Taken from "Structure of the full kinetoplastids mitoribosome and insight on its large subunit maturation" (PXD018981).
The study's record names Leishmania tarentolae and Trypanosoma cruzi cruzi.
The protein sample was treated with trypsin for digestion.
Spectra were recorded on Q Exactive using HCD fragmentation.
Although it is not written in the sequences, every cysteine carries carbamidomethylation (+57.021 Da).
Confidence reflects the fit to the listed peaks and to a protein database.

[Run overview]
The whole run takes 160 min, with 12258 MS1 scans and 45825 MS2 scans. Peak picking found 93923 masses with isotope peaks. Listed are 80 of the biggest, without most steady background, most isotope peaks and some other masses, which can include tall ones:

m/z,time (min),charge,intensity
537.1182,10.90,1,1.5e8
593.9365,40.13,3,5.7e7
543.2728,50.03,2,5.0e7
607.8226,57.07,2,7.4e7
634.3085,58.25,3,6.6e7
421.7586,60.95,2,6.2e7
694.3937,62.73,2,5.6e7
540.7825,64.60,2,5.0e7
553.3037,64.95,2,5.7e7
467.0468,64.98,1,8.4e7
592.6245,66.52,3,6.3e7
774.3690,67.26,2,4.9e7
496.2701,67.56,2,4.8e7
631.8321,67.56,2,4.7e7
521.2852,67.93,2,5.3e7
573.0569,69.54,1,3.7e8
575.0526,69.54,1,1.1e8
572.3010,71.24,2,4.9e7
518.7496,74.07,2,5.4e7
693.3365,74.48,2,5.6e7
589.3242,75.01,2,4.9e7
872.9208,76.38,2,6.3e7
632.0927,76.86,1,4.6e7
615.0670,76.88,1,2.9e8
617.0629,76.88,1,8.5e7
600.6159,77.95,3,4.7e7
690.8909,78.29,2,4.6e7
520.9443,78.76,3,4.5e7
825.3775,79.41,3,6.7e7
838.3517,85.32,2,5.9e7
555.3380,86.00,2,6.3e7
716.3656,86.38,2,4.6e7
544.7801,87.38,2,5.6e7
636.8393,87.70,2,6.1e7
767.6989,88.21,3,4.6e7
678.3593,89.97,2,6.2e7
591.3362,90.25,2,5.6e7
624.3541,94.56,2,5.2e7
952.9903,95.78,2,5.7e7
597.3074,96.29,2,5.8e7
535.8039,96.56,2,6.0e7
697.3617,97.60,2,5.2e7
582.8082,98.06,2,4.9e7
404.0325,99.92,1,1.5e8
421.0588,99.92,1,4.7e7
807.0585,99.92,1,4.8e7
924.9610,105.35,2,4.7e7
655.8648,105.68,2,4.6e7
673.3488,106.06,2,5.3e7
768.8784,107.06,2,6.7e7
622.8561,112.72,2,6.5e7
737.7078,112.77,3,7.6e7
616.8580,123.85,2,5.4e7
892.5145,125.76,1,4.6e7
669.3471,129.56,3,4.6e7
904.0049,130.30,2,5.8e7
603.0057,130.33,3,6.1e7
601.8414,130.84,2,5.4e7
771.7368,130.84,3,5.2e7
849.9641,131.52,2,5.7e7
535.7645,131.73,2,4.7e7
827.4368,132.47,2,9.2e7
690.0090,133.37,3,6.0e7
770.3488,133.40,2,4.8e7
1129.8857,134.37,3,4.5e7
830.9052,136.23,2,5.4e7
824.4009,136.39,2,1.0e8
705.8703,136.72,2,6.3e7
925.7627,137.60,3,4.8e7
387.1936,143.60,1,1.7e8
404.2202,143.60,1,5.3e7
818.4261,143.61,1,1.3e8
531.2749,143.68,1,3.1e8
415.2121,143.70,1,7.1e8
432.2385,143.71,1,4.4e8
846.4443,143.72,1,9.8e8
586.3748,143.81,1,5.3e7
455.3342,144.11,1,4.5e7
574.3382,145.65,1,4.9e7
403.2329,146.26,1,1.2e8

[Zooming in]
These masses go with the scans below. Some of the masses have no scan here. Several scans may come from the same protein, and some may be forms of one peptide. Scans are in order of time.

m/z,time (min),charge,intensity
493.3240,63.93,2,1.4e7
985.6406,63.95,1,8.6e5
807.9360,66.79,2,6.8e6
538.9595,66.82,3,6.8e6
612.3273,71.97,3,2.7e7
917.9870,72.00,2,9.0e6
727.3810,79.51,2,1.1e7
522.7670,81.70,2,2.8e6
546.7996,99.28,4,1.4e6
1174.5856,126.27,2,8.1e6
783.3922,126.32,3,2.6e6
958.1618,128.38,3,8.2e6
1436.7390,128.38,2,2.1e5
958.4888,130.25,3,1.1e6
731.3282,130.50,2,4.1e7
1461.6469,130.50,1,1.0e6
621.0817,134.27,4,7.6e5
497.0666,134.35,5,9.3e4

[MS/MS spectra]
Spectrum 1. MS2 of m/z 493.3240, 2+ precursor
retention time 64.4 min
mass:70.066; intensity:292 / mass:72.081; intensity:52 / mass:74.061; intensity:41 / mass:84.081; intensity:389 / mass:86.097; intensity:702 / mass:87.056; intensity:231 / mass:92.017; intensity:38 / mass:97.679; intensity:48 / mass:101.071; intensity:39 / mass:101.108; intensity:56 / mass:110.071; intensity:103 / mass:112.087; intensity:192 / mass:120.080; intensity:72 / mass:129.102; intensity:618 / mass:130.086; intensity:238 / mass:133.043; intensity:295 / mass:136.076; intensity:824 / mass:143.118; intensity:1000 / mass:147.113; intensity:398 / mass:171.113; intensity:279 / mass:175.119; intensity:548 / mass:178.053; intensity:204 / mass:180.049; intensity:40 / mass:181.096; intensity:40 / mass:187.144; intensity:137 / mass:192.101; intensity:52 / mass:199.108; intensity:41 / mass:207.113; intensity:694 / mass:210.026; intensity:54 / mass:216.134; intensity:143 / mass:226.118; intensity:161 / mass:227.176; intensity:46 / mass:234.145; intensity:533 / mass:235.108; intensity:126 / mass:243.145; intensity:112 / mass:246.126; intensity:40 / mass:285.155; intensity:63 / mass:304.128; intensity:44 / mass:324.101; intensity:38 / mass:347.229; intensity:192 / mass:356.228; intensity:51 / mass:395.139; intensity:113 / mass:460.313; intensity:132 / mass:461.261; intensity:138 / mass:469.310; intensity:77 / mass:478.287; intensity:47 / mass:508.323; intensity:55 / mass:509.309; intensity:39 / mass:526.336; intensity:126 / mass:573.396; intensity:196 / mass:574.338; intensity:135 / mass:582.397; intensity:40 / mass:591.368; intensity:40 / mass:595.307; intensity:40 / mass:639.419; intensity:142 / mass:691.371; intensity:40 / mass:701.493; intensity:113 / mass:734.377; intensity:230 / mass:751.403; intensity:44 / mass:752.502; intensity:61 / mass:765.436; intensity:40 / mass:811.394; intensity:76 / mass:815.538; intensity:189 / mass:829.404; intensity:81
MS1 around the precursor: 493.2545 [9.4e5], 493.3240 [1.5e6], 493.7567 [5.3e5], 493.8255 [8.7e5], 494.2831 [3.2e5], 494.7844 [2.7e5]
Identified fragments: 147.113 y_1 +K | 234.145 y_2 +S | 347.229 y_3 +L | 460.313 y_4 +I | 573.396 y_5 +L | 701.493 y_6 +K | 815.538 y_7 +N | 171.113 b_2 +GL | 285.155 b_3 +N | 526.336 b_5 +KL | 639.419 b_6 +I | 752.502 b_7 +L | 129.102 y_1-H2O | 130.086 y_1-NH3 | 216.134 y_2-H2O | 508.323 b_5-H2O | 509.309 b_5-NH3 | 143.118 a_2 | 227.176 internal LI | 243.145 internal NK | 356.228 internal LNK | 469.310 internal LNKL | 84.081 immonium K-NH3 | 86.097 immonium L/I | 87.056 immonium N | 101.108 immonium K
Best hit: GLNKLILSK
Match probability: 99%

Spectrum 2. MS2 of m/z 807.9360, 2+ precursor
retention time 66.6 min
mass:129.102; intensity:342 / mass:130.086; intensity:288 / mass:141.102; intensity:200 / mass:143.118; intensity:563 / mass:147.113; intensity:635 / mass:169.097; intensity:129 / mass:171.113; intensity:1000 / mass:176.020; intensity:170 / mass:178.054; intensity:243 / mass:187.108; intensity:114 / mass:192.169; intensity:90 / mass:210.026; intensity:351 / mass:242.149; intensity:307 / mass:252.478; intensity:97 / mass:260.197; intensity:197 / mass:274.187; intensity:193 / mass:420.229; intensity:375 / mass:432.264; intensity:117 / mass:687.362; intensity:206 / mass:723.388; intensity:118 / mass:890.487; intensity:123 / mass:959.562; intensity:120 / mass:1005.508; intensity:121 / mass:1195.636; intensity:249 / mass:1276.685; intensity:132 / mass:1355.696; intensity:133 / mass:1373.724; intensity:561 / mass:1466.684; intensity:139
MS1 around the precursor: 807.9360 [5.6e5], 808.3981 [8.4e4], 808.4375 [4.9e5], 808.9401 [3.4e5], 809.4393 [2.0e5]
Identified fragments: 147.113 y_1 +K | 260.197 y_2 +I | 420.229 y_3 +C | 890.487 y_7 | 1005.508 y_8 +D | 1276.685 y_11 +ASI | 1373.724 y_12 +P | 687.362 y_12++ | 171.113 b_2 +AV | 242.149 b_3 +A | 1195.636 b_12 | 129.102 y_1-H2O | 130.086 y_1-NH3 | 143.118 a_2 | 141.102 internal AP-CO | 169.097 internal AP | 187.108 internal SV
Best hit: AVAPASIDRQSVCIK
Match probability: 99%

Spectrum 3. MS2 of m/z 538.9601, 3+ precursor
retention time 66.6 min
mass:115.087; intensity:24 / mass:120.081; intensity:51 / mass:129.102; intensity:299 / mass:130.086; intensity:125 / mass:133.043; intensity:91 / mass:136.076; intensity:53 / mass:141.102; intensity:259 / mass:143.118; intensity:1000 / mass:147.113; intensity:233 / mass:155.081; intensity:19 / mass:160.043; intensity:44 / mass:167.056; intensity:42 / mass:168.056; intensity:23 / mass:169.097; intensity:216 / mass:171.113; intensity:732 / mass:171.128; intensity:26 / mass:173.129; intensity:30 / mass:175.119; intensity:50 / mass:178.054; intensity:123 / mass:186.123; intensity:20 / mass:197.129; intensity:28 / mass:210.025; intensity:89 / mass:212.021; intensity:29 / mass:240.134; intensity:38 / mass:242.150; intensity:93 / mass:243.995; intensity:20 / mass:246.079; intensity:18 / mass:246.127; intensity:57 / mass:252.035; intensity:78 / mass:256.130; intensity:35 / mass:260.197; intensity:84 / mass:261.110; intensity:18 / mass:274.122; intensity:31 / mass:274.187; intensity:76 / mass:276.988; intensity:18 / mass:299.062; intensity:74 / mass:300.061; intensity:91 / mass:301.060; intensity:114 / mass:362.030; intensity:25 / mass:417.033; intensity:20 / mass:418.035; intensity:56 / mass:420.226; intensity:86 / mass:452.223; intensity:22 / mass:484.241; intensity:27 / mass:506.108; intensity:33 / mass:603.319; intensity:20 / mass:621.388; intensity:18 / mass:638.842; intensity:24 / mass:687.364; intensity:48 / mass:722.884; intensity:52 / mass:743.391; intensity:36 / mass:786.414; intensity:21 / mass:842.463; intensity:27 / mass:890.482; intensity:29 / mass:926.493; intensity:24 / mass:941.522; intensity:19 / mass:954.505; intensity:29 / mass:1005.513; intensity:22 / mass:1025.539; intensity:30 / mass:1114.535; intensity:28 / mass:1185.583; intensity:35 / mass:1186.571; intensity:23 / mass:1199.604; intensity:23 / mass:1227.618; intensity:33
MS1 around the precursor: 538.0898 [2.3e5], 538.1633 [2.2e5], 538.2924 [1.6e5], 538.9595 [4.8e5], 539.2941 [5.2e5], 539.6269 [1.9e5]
Same neutral mass as scan 2, in a different charge state and at about the same time. The peaks in common include scan 2's b_2, b_3, y_1, y_2, y_3, y_7, y_8 and y_12++.
Identified fragments: 147.113 y_1 +K | 260.197 y_2 +I | 420.226 y_3 +C | 890.482 y_7 | 1005.513 y_8 +D | 603.319 y_10++ +SI | 638.842 y_11++ +A | 687.364 y_12++ +P | 722.884 y_13++ +A | 171.113 b_2 +AV | 242.150 b_3 +A | 129.102 y_1-H2O | 130.086 y_1-NH3 | 143.118 a_2 | 141.102 internal AP-CO | 169.097 internal AP | 240.134 internal APA | 246.127 internal CI-CO | 256.130 internal PAS | 274.122 internal CI | 484.241 internal PASID | 133.043 immonium C(cam)
Best hit: AVAPASIDRQSVCIK
Match probability: 99%

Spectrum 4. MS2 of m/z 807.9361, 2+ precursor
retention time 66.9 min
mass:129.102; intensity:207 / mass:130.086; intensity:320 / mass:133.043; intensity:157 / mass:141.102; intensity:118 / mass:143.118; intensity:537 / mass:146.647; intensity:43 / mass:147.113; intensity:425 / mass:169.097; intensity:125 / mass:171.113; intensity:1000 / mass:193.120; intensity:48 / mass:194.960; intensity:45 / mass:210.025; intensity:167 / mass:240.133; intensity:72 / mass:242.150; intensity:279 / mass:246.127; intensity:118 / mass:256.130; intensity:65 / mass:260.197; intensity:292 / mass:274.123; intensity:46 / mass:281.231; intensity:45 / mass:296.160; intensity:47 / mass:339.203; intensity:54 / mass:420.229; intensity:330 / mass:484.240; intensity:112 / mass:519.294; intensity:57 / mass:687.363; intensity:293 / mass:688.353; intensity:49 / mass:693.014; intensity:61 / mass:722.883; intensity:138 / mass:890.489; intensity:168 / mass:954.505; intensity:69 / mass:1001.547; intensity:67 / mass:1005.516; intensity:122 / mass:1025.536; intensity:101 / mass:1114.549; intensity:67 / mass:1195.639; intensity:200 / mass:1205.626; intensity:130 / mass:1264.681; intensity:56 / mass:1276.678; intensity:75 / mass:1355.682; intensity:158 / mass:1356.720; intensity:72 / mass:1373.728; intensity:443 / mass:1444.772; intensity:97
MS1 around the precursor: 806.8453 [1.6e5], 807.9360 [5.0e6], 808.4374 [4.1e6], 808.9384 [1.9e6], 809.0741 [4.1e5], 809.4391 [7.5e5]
Same precursor as scan 2 and at about the same time. Recurring here: that scan's y_1, y_2, y_3, y_7, y_8, y_11, y_12 and y_12++.
Identified fragments: 147.113 y_1 +K | 260.197 y_2 +I | 420.229 y_3 +C | 519.294 y_4 +V | 890.489 y_7 +RQS | 1005.516 y_8 +D | 1205.626 y_10 +SI | 1276.678 y_11 +A | 1373.728 y_12 +P | 687.363 y_12++ | 1444.772 y_13 +A | 722.883 y_13++ | 171.113 b_2 +AV | 242.150 b_3 +A | 339.203 b_4 +P | 1195.639 b_12 | 1355.682 b_13 +C | 129.102 y_1-H2O | 130.086 y_1-NH3 | 143.118 a_2 | 141.102 internal AP-CO | 169.097 internal AP | 240.133 internal APA | 246.127 internal CI-CO | 256.130 internal PAS | 274.123 internal CI | 484.240 internal PASID | 133.043 immonium C(cam)
Best hit: AVAPASIDRQSVCIK
Match probability: 99%

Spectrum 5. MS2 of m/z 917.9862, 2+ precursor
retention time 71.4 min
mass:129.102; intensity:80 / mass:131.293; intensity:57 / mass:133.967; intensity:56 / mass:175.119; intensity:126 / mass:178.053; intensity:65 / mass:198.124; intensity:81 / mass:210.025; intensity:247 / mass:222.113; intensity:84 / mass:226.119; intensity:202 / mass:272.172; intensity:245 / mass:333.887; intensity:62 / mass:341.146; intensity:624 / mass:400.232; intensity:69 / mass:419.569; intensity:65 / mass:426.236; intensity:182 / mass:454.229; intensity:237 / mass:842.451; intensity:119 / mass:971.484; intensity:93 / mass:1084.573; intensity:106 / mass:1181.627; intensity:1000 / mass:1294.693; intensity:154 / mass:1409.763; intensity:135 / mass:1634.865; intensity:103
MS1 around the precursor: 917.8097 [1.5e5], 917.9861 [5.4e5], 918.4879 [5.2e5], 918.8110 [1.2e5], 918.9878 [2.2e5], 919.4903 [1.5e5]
Identified fragments: 175.119 y_1 +R | 272.172 y_2 +P | 400.232 y_3 +Q | 842.451 y_7 | 971.484 y_8 +E | 1084.573 y_9 +L | 1181.627 y_10 +P | 1294.693 y_11 +L | 1409.763 y_12 +D | 1634.865 y_14 +PQ | 426.236 b_4 | 198.124 internal PQ-CO | 226.119 internal PQ | 341.146 internal PQD | 454.229 internal PQDL
Best hit: VTPQDLPLEQGEKQPR
Match probability: 99%

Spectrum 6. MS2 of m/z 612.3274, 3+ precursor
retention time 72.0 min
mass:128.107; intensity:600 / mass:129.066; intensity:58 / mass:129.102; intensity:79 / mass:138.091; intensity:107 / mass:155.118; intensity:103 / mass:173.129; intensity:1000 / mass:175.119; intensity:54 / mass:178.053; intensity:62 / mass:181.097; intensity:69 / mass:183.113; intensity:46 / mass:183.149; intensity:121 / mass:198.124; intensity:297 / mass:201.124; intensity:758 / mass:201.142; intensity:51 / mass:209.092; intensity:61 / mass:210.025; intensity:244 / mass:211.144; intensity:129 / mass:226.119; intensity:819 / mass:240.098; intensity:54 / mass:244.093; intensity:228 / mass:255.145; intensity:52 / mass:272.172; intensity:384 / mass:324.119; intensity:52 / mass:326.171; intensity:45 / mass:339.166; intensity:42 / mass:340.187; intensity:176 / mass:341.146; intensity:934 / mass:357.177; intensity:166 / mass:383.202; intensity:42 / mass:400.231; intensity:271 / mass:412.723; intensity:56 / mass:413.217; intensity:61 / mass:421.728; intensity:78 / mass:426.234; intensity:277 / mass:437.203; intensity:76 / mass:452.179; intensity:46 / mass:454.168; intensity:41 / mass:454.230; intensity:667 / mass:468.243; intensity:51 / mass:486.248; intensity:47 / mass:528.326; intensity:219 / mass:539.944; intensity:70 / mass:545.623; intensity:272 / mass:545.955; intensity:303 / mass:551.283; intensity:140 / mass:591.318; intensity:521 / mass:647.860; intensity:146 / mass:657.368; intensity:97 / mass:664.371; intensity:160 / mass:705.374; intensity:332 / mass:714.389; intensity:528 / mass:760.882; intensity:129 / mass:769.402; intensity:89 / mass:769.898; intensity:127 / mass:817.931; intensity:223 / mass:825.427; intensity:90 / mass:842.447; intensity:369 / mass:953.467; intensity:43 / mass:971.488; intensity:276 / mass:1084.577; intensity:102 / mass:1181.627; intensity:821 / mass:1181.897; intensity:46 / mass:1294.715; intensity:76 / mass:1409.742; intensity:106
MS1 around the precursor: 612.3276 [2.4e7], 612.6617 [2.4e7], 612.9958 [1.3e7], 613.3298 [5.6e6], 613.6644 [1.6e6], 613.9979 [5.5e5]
The same neutral mass as scan 5, at another charge. Shared peaks include scan 5's y_2, y_3, y_7, y_8, y_9, y_10, y_11 and y_12.
Identified fragments: 175.119 y_1 +R | 272.172 y_2 +P | 400.231 y_3 +Q | 528.326 y_4 +K | 657.368 y_5 +E | 714.389 y_6 +G | 842.447 y_7 +Q | 421.728 y_7++ | 971.488 y_8 +E | 486.248 y_8++ | 1084.577 y_9 +L | 1181.627 y_10 +P | 591.318 y_10++ | 1294.715 y_11 +L | 647.860 y_11++ | 1409.742 y_12 +D | 705.374 y_12++ | 769.402 y_13++ +Q | 817.931 y_14++ +P | 545.623 y_14+++ | 201.124 b_2 +VT | 426.234 b_4 +PQ | 255.145 y_2-NH3 | 383.202 y_3-NH3 | 825.427 y_7-NH3 | 412.723 y_7-H2O++ | 413.217 y_7-NH3++ | 760.882 y_13-NH3++ | 183.113 b_2-H2O | 173.129 a_2 | 183.149 internal LP-CO | 198.124 internal PQ-CO | 211.144 internal LP | 226.119 internal PQ | 244.093 internal QD | 326.171 internal DLP | 340.187 internal PLE | 341.146 internal PQD | 357.177 internal QDL | 454.230 internal PQDL | 468.243 internal PLEQ | 551.283 internal PQDLP | 664.371 internal PQDLPL | 545.955 y_14+++ isotope | 769.898 y_13++ isotope
Best hit: VTPQDLPLEQGEKQPR
Match probability: 99%

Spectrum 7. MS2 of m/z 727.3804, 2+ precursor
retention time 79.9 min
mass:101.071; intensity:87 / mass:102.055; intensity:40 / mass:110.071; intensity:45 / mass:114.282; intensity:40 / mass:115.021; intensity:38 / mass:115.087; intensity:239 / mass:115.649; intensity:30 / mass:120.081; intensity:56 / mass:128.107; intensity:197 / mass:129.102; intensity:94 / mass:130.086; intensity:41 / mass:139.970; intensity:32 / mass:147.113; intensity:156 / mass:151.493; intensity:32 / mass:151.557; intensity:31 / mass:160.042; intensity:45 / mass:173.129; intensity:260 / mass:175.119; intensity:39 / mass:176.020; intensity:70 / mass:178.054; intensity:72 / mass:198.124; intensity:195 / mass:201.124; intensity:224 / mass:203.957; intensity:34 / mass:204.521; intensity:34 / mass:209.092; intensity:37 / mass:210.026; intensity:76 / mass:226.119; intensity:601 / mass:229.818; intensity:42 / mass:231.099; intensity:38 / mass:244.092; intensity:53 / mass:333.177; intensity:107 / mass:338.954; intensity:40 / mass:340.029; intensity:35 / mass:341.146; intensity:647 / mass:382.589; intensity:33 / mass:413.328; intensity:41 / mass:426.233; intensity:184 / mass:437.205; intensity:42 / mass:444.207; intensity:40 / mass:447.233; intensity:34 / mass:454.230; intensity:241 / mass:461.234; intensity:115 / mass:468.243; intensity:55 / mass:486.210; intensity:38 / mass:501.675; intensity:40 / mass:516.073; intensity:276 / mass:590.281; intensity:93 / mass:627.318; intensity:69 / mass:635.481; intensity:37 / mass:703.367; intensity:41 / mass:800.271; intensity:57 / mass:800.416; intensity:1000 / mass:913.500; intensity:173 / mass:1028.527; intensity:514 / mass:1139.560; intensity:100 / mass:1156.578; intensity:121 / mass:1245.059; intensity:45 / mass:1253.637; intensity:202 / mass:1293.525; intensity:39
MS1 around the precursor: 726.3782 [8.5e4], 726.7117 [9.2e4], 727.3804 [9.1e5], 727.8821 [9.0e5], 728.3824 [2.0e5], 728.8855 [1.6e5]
Relative to scan 5, this peptide measures about 381.21 Da lighter. Recurring here: that scan's b_4. Shifted by that mass: scan 5's y_7 to 461.234 (y_4 here), y_8 to 590.281 (y_5 here), y_9 to 703.367 (y_6 here), y_10 to 800.416 (y_7 here), y_11 to 913.500 (y_8 here).
Identified fragments: 147.113 y_1 +K | 333.177 y_3 +GE | 461.234 y_4 +Q | 590.281 y_5 +E | 703.367 y_6 +L | 800.416 y_7 +P | 913.500 y_8 +L | 1028.527 y_9 +D | 1156.578 y_10 +Q | 1253.637 y_11 +P | 627.318 y_11++ | 201.124 b_2 +VT | 426.233 b_4 +PQ | 129.102 y_1-H2O | 130.086 y_1-NH3 | 444.207 y_4-NH3 | 1139.560 y_10-NH3 | 173.129 a_2 | 198.124 internal PQ-CO | 226.119 internal PQ | 244.092 internal QD | 341.146 internal PQD | 454.230 internal PQDL | 468.243 internal PLEQ | 101.071 immonium Q | 102.055 immonium E
Best hit: VTPQDLPLEQGEK
Match probability: 99%

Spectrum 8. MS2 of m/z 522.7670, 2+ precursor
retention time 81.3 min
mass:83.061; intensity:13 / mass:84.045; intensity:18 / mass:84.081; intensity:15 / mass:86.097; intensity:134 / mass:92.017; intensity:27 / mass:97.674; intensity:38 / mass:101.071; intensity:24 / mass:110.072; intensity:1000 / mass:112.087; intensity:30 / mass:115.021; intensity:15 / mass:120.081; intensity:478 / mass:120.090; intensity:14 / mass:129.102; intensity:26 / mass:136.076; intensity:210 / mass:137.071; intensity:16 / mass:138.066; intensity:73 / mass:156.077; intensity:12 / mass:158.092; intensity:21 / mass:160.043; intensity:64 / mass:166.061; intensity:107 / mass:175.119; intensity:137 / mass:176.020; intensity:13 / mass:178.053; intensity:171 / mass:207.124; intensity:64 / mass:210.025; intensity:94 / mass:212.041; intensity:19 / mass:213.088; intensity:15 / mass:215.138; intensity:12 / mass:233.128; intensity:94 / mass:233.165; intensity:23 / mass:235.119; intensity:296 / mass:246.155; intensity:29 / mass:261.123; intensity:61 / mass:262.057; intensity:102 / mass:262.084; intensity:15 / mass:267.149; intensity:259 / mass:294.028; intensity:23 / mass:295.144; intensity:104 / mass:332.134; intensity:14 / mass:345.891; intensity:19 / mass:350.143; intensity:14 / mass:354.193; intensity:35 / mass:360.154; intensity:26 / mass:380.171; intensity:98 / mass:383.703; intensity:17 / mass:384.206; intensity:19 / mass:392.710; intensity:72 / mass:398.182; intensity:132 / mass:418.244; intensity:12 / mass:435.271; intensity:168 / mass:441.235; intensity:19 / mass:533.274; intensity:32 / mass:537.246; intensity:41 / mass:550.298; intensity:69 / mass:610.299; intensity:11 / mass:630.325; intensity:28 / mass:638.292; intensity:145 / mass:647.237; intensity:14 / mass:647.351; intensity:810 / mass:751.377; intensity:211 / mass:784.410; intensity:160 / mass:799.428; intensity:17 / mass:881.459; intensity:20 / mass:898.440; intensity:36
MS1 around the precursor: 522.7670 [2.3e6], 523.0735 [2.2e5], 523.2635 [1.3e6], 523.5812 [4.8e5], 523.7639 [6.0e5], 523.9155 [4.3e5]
Identified fragments: 175.119 y_1 +R | 435.271 y_3 +FL | 550.298 y_4 +D | 647.351 y_5 +P | 784.410 y_6 +H | 392.710 y_6++ | 881.459 y_7 +P | 441.235 y_7++ | 261.123 b_2 +YP | 398.182 b_3 +H | 158.092 y_1-NH3 | 418.244 y_3-NH3 | 533.274 y_4-NH3 | 630.325 y_5-NH3 | 383.703 y_6-H2O++ | 380.171 b_3-H2O | 233.128 a_2 | 207.124 internal PH-CO | 213.088 internal PD | 235.119 internal PH | 350.143 internal HPD | 360.154 internal PDF | 86.097 immonium L/I | 110.072 immonium H | 112.087 immonium R-NH3 | 120.081 immonium F | 136.076 immonium Y
Best hit: YPHPDFLR
Match probability: 99%

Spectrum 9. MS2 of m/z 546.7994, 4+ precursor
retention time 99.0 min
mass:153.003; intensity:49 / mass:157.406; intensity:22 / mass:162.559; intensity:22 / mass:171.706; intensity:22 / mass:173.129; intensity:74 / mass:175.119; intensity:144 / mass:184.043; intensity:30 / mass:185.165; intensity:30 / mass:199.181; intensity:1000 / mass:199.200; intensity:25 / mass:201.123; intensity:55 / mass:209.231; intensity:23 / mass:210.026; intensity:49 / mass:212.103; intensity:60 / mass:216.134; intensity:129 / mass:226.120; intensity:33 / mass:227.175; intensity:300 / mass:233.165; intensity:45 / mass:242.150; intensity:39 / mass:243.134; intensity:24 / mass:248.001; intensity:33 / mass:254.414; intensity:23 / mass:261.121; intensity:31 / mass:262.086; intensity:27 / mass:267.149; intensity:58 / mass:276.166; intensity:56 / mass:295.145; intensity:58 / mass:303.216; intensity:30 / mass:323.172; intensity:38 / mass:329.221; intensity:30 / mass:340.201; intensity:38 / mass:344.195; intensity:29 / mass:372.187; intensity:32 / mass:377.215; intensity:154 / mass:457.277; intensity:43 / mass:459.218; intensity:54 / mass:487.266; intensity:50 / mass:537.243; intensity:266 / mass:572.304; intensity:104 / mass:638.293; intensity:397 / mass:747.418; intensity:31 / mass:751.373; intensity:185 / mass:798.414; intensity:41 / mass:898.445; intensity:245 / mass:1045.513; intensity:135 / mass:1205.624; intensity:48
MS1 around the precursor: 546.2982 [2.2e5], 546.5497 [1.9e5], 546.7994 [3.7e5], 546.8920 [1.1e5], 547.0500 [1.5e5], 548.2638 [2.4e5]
Identified fragments: 175.119 y_1 +R | 276.166 y_2 +T | 377.215 y_3 +T | 537.243 y_4 +C | 638.293 y_5 +T | 751.373 y_6 +I | 898.445 y_7 +F | 1045.513 y_8 +F | 227.175 b_2 +LI | 199.181 a_2 | 173.129 internal LS-CO | 201.123 internal LS | 212.103 internal PN | 216.134 internal SK | 262.086 internal TC | 267.149 internal FF-CO | 295.145 internal FF | 340.201 internal PNK | 344.195 internal SKQ | 372.187 internal KQD | 457.277 internal LSKQ | 459.218 internal SKQD | 487.266 internal PNKF | 747.418 internal PNKFFI
Best hit: LILSKQDPNKFFITCTTR selected as M+2
Match probability: 99%

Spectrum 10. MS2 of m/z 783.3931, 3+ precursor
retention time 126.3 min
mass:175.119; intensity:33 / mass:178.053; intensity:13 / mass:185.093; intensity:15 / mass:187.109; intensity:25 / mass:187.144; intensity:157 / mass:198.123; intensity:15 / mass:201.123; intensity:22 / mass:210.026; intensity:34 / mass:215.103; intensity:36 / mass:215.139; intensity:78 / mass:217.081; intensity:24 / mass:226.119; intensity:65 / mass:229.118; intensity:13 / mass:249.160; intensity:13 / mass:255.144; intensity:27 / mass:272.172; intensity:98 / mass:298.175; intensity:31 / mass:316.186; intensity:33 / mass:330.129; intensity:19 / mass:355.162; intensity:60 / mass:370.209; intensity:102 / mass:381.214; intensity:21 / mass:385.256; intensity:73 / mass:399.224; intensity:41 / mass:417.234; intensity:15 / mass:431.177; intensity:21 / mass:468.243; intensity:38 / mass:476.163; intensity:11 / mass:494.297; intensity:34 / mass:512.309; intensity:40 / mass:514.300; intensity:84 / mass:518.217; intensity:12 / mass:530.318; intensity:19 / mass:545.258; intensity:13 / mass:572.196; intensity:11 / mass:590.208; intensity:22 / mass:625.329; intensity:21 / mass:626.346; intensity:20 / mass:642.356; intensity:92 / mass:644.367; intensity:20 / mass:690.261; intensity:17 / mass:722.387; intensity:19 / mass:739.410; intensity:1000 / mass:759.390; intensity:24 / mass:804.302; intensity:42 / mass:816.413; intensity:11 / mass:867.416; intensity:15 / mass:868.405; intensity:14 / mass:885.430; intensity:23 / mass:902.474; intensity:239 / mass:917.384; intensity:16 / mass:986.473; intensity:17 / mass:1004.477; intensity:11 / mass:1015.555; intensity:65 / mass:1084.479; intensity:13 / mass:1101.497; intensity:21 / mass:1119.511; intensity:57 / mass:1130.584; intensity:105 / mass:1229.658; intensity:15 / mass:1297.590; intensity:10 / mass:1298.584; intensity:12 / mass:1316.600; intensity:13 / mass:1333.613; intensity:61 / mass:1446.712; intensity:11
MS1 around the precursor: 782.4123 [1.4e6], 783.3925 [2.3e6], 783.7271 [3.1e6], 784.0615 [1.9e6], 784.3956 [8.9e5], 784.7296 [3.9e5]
Identified fragments: 175.119 y_1 +R | 272.172 y_2 +P | 385.256 y_3 +L | 514.300 y_4 +E | 642.356 y_5 +Q | 739.410 y_6 +P | 370.209 y_6++ | 902.474 y_7 +Y | 1015.555 y_8 +L | 1130.584 y_9 +D | 1229.658 y_10 +V | 215.139 b_2 +TL | 316.186 b_3 +T | 417.234 b_4 +T | 530.318 b_5 +L | 644.367 b_6 +N | 759.390 b_7 +D | 816.413 b_8 +G | 1119.511 b_11 +STD | 1333.613 b_13 +VD | 255.144 y_2-NH3 | 625.329 y_5-NH3 | 722.387 y_6-NH3 | 298.175 b_3-H2O | 399.224 b_4-H2O | 512.309 b_5-H2O | 626.346 b_6-H2O | 885.430 b_9-H2O | 986.473 b_10-H2O | 1101.497 b_11-H2O | 187.144 a_2 | 187.109 internal DV-CO | 198.123 internal PQ-CO | 201.123 internal DL-CO | 215.103 internal DV | 217.081 internal TD | 226.119 internal PQ | 229.118 internal DL | 330.129 internal DVD | 355.162 internal PQE | 431.177 internal TDVD | 468.243 internal PQEL
Best hit: TLTTLNDGSTDVDLYPQELPR
Match probability: 99%

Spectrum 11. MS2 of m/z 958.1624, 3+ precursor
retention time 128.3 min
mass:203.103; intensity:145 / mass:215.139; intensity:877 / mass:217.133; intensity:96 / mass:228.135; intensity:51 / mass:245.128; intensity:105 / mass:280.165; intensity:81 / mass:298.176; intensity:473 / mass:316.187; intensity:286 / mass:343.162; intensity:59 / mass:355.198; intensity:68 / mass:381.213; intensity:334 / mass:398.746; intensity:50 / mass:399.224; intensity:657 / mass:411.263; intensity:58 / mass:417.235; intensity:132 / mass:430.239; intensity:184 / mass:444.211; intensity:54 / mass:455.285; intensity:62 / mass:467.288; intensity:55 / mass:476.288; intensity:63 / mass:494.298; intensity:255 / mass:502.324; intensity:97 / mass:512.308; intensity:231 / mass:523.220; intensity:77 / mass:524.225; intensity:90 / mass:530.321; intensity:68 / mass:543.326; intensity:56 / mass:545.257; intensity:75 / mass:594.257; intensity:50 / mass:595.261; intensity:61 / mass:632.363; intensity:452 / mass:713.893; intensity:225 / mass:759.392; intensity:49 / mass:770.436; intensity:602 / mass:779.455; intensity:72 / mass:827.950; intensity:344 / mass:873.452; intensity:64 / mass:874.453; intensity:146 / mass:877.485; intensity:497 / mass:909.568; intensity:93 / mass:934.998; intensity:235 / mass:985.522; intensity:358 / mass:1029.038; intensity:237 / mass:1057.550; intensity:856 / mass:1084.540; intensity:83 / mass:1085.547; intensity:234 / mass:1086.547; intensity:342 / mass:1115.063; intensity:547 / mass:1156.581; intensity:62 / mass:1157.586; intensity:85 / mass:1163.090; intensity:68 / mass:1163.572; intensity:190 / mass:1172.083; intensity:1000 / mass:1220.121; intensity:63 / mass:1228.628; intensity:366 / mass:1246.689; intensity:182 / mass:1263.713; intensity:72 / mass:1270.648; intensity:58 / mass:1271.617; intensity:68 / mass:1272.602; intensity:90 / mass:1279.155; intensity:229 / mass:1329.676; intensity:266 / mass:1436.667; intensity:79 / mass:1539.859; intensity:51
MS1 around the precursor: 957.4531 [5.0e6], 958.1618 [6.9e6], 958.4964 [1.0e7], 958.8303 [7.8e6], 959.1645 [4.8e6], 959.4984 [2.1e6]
Relative to scan 10, the neutral mass is about 524.31 Da heavier. Recurring here: scan 10's b_2, b_3, b_4, b_5 and b_7. Shifted by that mass, divided by the ion's charge: that scan's y_3 to 909.568 (y_8 here), y_6 to 1263.713 (y_11 here), y_6++ to 632.363 (y_11++ here), y_8 to 1539.859 (y_13 here).
Identified fragments: 430.239 y_4 | 543.326 y_5 +I | 398.746 y_7++ +PR | 909.568 y_8 +L | 455.285 y_8++ | 1263.713 y_11 +PQE | 632.363 y_11++ | 713.893 y_12++ +Y | 1539.859 y_13 +L | 770.436 y_13++ | 827.950 y_14++ +D | 877.485 y_15++ +V | 934.998 y_16++ +D | 985.522 y_17++ +T | 1029.038 y_18++ +S | 1057.550 y_19++ +G | 1115.063 y_20++ +D | 1172.083 y_21++ +N | 1228.628 y_22++ +L | 1279.155 y_23++ +T | 1329.676 y_24++ +T | 215.139 b_2 +TL | 316.187 b_3 +T | 417.235 b_4 +T | 530.321 b_5 +L | 759.392 b_7 +ND | 1270.648 b_23++ | 779.455 y_7-NH3 | 1246.689 y_11-NH3 | 1163.572 y_21-NH3++ | 1220.121 y_22-NH3++ | 298.176 b_3-H2O | 399.224 b_4-H2O | 512.308 b_5-H2O | 1156.581 b_21-H2O++ | 502.324 a_5 | 203.103 internal TT | 228.135 internal LN | 343.162 internal LND | 444.211 internal TLND
Best hit: TLTTLNDGSTDVDLYPQELPRIPASR
Match probability: 99%

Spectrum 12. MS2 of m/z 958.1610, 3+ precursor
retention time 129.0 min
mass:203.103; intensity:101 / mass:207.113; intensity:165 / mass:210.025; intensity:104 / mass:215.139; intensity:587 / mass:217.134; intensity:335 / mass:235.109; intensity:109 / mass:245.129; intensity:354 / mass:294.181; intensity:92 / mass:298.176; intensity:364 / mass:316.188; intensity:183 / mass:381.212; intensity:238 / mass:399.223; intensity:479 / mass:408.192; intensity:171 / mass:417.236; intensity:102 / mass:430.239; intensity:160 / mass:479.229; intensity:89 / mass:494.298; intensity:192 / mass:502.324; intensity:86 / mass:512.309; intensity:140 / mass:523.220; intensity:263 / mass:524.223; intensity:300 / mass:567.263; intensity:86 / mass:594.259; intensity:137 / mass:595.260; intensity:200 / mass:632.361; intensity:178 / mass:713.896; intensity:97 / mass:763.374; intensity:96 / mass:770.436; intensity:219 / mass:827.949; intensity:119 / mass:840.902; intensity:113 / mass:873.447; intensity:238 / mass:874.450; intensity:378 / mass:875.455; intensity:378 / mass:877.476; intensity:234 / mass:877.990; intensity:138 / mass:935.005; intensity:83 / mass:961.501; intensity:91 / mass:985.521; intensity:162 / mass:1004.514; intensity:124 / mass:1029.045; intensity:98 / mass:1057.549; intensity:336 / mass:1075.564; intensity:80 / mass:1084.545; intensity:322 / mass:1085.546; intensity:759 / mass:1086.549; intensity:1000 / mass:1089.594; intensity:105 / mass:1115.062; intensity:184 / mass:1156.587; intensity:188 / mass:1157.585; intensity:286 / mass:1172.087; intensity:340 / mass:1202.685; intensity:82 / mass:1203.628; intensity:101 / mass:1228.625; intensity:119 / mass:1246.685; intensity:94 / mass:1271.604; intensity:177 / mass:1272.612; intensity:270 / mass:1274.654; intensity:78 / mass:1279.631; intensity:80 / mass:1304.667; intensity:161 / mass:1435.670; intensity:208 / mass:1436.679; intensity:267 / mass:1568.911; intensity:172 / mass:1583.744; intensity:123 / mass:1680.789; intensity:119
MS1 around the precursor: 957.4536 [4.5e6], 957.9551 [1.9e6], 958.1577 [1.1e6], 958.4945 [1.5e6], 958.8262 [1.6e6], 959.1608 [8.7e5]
Same precursor as scan 11. Recurring here: that scan's y_15++, y_16++, y_17++, y_18++, y_19++, y_20++, y_21++ and y_22++.
Identified fragments: 430.239 y_4 | 632.361 y_11++ | 713.896 y_12++ +Y | 770.436 y_13++ +L | 827.949 y_14++ +D | 877.476 y_15++ +V | 935.005 y_16++ +D | 985.521 y_17++ +T | 1029.045 y_18++ +S | 1057.549 y_19++ +G | 1115.062 y_20++ +D | 1172.087 y_21++ +N | 1228.625 y_22++ +L | 215.139 b_2 +TL | 316.188 b_3 +T | 417.236 b_4 +T | 245.129 y_2-NH3 | 207.113 y_4-NH3++ | 1246.685 y_11-NH3 | 298.176 b_3-H2O | 399.223 b_4-H2O | 512.309 b_5-H2O | 1156.587 b_21-H2O++
Best hit: TLTTLNDGSTDVDLYPQELPRIPASR
Match probability: 99%

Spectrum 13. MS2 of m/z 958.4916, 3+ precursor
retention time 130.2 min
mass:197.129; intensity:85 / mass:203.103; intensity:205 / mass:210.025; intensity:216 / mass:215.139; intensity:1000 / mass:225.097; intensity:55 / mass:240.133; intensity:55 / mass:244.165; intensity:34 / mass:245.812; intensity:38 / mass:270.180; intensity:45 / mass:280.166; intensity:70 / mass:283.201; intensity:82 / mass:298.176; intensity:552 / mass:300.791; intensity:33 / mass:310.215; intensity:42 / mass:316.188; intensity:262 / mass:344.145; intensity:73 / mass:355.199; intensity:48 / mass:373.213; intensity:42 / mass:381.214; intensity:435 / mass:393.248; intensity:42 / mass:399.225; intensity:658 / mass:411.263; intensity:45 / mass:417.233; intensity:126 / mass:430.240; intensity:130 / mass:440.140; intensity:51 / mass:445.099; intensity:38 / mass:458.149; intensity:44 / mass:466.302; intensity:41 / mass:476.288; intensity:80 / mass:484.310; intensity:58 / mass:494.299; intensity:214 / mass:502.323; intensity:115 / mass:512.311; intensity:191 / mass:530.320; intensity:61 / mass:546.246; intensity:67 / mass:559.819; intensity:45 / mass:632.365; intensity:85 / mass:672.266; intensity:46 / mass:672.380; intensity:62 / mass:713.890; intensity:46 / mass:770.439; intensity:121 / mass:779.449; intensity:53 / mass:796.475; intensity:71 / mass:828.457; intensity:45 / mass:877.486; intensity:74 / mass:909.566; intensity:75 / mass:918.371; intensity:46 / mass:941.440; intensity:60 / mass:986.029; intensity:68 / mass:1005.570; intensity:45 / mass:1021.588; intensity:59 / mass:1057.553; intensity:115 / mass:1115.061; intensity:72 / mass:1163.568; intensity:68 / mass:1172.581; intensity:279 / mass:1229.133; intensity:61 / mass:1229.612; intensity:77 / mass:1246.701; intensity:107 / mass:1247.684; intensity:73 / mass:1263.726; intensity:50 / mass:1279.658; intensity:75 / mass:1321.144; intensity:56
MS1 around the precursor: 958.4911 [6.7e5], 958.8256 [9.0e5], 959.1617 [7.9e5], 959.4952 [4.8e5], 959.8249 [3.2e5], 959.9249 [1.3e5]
Relative to scan 11, the neutral mass is about 0.99 Da heavier. Recurring here: that scan's y_8, y_11, y_11++, y_12++, y_13++, y_15++, y_19++ and y_20++. Moved by the same mass, divided by the ion's charge: that scan's y_21++ to 1172.581, y_22++ to 1229.133, y_23++ to 1279.658.
Identified fragments: 430.240 y_4 | 796.475 y_7 +PRI | 909.566 y_8 +L | 1263.726 y_11 +PQE | 632.365 y_11++ | 713.890 y_12++ +Y | 770.439 y_13++ +L | 877.486 y_15++ +VD | 1057.553 y_19++ | 1115.061 y_20++ +D | 1172.581 y_21++ +N[+0.9840] | 1229.133 y_22++ +L | 1279.658 y_23++ +T | 215.139 b_2 +TL | 316.188 b_3 +T | 417.233 b_4 +T | 530.320 b_5 +L | 779.449 y_7-NH3 | 1021.588 y_9-NH3 | 1246.701 y_11-NH3 | 1163.568 y_21-H2O++ | 1321.144 y_24-H2O++ | 197.129 b_2-H2O | 298.176 b_3-H2O | 399.225 b_4-H2O | 512.311 b_5-H2O | 502.323 a_5 | 203.103 internal TT | 344.145 internal LN[+0.9840]D
Best hit: TLTTLN[+0.9840]DGSTDVDLYPQELPRIPASR
Match probability: 98%

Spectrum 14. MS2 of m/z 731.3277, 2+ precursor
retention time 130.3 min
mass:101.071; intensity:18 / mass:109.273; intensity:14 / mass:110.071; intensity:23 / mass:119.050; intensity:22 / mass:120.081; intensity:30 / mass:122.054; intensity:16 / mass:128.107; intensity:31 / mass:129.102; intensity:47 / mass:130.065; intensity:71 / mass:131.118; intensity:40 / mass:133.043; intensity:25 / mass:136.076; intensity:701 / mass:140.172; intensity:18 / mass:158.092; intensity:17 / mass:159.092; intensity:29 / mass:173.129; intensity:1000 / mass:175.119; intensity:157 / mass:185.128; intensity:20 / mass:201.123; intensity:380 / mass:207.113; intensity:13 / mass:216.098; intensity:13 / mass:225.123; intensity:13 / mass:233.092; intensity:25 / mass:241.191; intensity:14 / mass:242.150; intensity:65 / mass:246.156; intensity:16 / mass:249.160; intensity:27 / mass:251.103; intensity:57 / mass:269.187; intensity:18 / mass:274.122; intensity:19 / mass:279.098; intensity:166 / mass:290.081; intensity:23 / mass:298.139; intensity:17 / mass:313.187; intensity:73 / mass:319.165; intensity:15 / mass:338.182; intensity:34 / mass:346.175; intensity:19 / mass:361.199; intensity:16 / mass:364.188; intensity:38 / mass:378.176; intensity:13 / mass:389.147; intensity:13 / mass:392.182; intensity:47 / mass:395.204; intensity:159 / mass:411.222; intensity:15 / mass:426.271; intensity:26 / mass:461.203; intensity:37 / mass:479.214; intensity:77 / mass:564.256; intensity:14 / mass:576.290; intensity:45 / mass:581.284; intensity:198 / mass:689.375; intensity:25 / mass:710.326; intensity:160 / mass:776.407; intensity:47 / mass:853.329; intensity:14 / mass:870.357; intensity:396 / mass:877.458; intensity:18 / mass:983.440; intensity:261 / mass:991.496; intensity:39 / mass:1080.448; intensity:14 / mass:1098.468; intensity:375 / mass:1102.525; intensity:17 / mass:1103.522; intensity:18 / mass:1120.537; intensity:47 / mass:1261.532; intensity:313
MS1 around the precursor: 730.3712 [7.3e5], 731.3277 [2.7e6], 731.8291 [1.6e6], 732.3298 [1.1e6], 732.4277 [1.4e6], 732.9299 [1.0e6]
Identified fragments: 175.119 y_1 +R | 338.182 y_2 +Y | 395.204 y_3 +G | 581.284 y_4 +W | 710.326 y_5 +E | 870.357 y_6 +C | 983.440 y_7 +L | 1098.468 y_8 +D | 1261.532 y_9 +Y | 201.123 b_2 +SL | 364.188 b_3 +Y | 479.214 b_4 +D | 158.092 y_1-NH3 | 378.176 y_3-NH3 | 564.256 y_4-NH3 | 853.329 y_6-NH3 | 1080.448 y_8-H2O | 346.175 b_3-H2O | 461.203 b_4-H2O | 173.129 a_2 | 251.103 internal YD-CO | 274.122 internal LC | 279.098 internal YD | 290.081 internal CE | 389.147 internal DLC | 392.182 internal LYD | 133.043 immonium C(cam) | 136.076 immonium Y | 159.092 immonium W
Best hit: SLYDLCEWGYR
Match probability: 99%

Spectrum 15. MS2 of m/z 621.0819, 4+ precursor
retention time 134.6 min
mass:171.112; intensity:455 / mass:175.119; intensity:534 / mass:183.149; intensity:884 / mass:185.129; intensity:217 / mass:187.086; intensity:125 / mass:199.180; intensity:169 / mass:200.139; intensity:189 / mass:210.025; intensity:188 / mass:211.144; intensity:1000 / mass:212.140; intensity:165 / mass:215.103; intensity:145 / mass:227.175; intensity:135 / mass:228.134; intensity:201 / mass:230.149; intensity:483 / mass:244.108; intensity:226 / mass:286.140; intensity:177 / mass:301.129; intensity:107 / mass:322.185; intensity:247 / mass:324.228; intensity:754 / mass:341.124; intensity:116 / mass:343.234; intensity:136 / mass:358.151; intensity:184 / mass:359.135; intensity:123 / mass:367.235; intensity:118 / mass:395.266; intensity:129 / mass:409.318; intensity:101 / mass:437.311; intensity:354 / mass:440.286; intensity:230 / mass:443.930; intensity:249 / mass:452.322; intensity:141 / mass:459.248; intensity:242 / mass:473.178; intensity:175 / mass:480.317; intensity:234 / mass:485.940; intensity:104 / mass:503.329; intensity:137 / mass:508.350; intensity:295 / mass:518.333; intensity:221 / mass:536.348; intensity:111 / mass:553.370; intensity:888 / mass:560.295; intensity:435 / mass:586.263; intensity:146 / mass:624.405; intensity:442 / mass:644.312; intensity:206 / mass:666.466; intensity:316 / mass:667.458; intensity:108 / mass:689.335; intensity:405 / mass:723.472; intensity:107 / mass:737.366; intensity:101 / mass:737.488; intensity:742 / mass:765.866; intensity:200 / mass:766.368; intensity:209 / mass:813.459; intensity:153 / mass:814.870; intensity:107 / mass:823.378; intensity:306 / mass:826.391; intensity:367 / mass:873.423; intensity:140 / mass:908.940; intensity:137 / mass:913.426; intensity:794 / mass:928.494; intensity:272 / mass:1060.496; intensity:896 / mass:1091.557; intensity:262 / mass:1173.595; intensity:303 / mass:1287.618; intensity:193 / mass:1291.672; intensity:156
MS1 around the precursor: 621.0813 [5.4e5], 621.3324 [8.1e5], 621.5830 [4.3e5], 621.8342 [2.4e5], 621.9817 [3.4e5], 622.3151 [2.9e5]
Identified fragments: 175.119 y_1 +R | 322.185 y_2 +F | 459.248 y_3 +H | 560.295 y_4 +T | 689.335 y_5 +E | 826.391 y_6 +H | 913.426 y_7 +S | 1060.496 y_8 +F | 1287.618 y_10 +NL | 644.312 y_10++ | 765.866 y_12++ +GW | 823.378 y_13++ +D | 230.149 b_2 +TK | 440.286 b_4 +PI | 553.370 b_5 +I | 737.488 b_7 +IA | 814.870 y_13-NH3++ | 212.140 b_2-H2O | 536.348 b_5-NH3 | 183.149 internal PI-CO | 185.129 internal IA | 199.180 internal II-CO | 200.139 internal NL-CO | 211.144 internal PI | 215.103 internal VD | 227.175 internal II | 228.134 internal NL | 244.108 internal GW | 301.129 internal WN | 324.228 internal PII | 358.151 internal GWN | 359.135 internal DGW | 437.311 internal PIII | 452.322 internal KPII | 473.178 internal DGWN | 508.350 internal PIIIA | 766.368 y_12++ isotope
Best hit: TKPIIIAVDGWNLFSHETHFR
Match probability: 99%
Probable second peptide in the scan: GLDTWSLYDFYSLKR/3 at m/z 621.98, with 171.112 b_2 | 286.140 b_3 | 503.329 y_4 | 813.459 y_6 | 928.494 y_7 | 1091.557 y_8 | 1291.672 y_10

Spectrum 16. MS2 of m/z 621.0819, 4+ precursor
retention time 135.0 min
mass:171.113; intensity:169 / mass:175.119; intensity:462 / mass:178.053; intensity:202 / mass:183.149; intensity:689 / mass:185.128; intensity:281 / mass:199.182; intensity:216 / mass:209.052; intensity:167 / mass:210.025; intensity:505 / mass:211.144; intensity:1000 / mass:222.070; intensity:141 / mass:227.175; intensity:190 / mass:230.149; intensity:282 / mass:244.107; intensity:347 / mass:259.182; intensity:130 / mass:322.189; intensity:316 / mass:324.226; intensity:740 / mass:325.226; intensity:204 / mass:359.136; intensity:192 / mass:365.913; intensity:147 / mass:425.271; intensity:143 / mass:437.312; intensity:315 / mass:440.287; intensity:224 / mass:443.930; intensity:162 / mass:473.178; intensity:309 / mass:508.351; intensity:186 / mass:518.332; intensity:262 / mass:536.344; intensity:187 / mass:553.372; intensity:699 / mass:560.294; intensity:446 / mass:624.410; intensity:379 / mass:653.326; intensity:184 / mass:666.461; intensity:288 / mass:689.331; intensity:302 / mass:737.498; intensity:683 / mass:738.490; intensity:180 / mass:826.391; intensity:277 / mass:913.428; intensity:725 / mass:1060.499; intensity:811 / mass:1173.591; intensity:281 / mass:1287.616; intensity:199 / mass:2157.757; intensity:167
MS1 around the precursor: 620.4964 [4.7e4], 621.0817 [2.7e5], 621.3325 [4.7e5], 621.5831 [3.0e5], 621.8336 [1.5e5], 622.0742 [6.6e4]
Same precursor as scan 15 and at about the same time. Shared peaks include scan 15's y_1, y_2, y_4, y_5, y_6, y_7, y_8 and y_10.
Identified fragments: 175.119 y_1 +R | 322.189 y_2 +F | 560.294 y_4 +TH | 689.331 y_5 +E | 826.391 y_6 +H | 913.428 y_7 +S | 1060.499 y_8 +F | 1173.591 y_9 +L | 1287.616 y_10 +N | 230.149 b_2 +TK | 440.287 b_4 +PI | 553.372 b_5 +I | 666.461 b_6 +I | 737.498 b_7 +A | 536.344 b_5-NH3 | 171.113 internal AV | 183.149 internal PI-CO | 185.128 internal IA | 199.182 internal II-CO | 211.144 internal PI | 227.175 internal II | 244.107 internal GW | 324.226 internal PII | 359.136 internal DGW | 437.312 internal PIII | 473.178 internal DGWN | 508.351 internal PIIIA
Best hit: TKPIIIAVDGWNLFSHETHFR
Match probability: 99%

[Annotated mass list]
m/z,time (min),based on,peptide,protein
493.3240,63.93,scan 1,GLNKLILSK,Small ribosomal subunit protein mS29 (A0A640KGW8)
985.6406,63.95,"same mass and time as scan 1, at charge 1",GLNKLILSK,Small ribosomal subunit protein mS29 (A0A640KGW8)
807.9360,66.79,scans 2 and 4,AVAPASIDRQSVCIK,Small ribosomal subunit protein mS29 (A0A640KGW8)
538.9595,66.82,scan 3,AVAPASIDRQSVCIK,Small ribosomal subunit protein mS29 (A0A640KGW8)
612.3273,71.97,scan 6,VTPQDLPLEQGEKQPR,Small ribosomal subunit protein mS29 (A0A640KGW8)
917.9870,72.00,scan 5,VTPQDLPLEQGEKQPR,Small ribosomal subunit protein mS29 (A0A640KGW8)
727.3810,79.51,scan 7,VTPQDLPLEQGEK,Small ribosomal subunit protein mS29 (A0A640KGW8)
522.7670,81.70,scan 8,YPHPDFLR,Small ribosomal subunit protein mS29 (A0A640KGW8)
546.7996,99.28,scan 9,LILSKQDPNKFFITCTTR selected as M+2,Small ribosomal subunit protein mS29 (A0A640KGW8)
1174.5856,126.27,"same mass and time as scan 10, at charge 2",TLTTLNDGSTDVDLYPQELPR,Small ribosomal subunit protein mS29 (A0A640KGW8)
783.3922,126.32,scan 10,TLTTLNDGSTDVDLYPQELPR,Small ribosomal subunit protein mS29 (A0A640KGW8)
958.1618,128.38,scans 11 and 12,TLTTLNDGSTDVDLYPQELPRIPASR,Small ribosomal subunit protein mS29 (A0A640KGW8)
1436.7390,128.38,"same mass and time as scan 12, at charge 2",TLTTLNDGSTDVDLYPQELPRIPASR,Small ribosomal subunit protein mS29 (A0A640KGW8)
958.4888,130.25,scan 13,TLTTLN[+0.9840]DGSTDVDLYPQELPRIPASR,Small ribosomal subunit protein mS29 (A0A640KGW8)
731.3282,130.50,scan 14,SLYDLCEWGYR,Small ribosomal subunit protein mS29 (A0A640KGW8)
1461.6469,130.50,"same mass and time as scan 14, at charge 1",SLYDLCEWGYR,Small ribosomal subunit protein mS29 (A0A640KGW8)
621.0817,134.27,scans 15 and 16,TKPIIIAVDGWNLFSHETHFR,Small ribosomal subunit protein mS29 (A0A640KGW8)
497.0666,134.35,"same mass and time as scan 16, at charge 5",TKPIIIAVDGWNLFSHETHFR,Small ribosomal subunit protein mS29 (A0A640KGW8)

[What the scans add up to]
- Scans 1, 2, 3, 4, 5, 6, 7, 8, 9, 10, 11, 12, 13, 14, 15 and 16: 10 peptides of Small ribosomal subunit protein mS29 (LtaPh_1200400, A0A640KGW8). These scans cover residues 228-269, 280-334 and 340-361 of its 500 residues.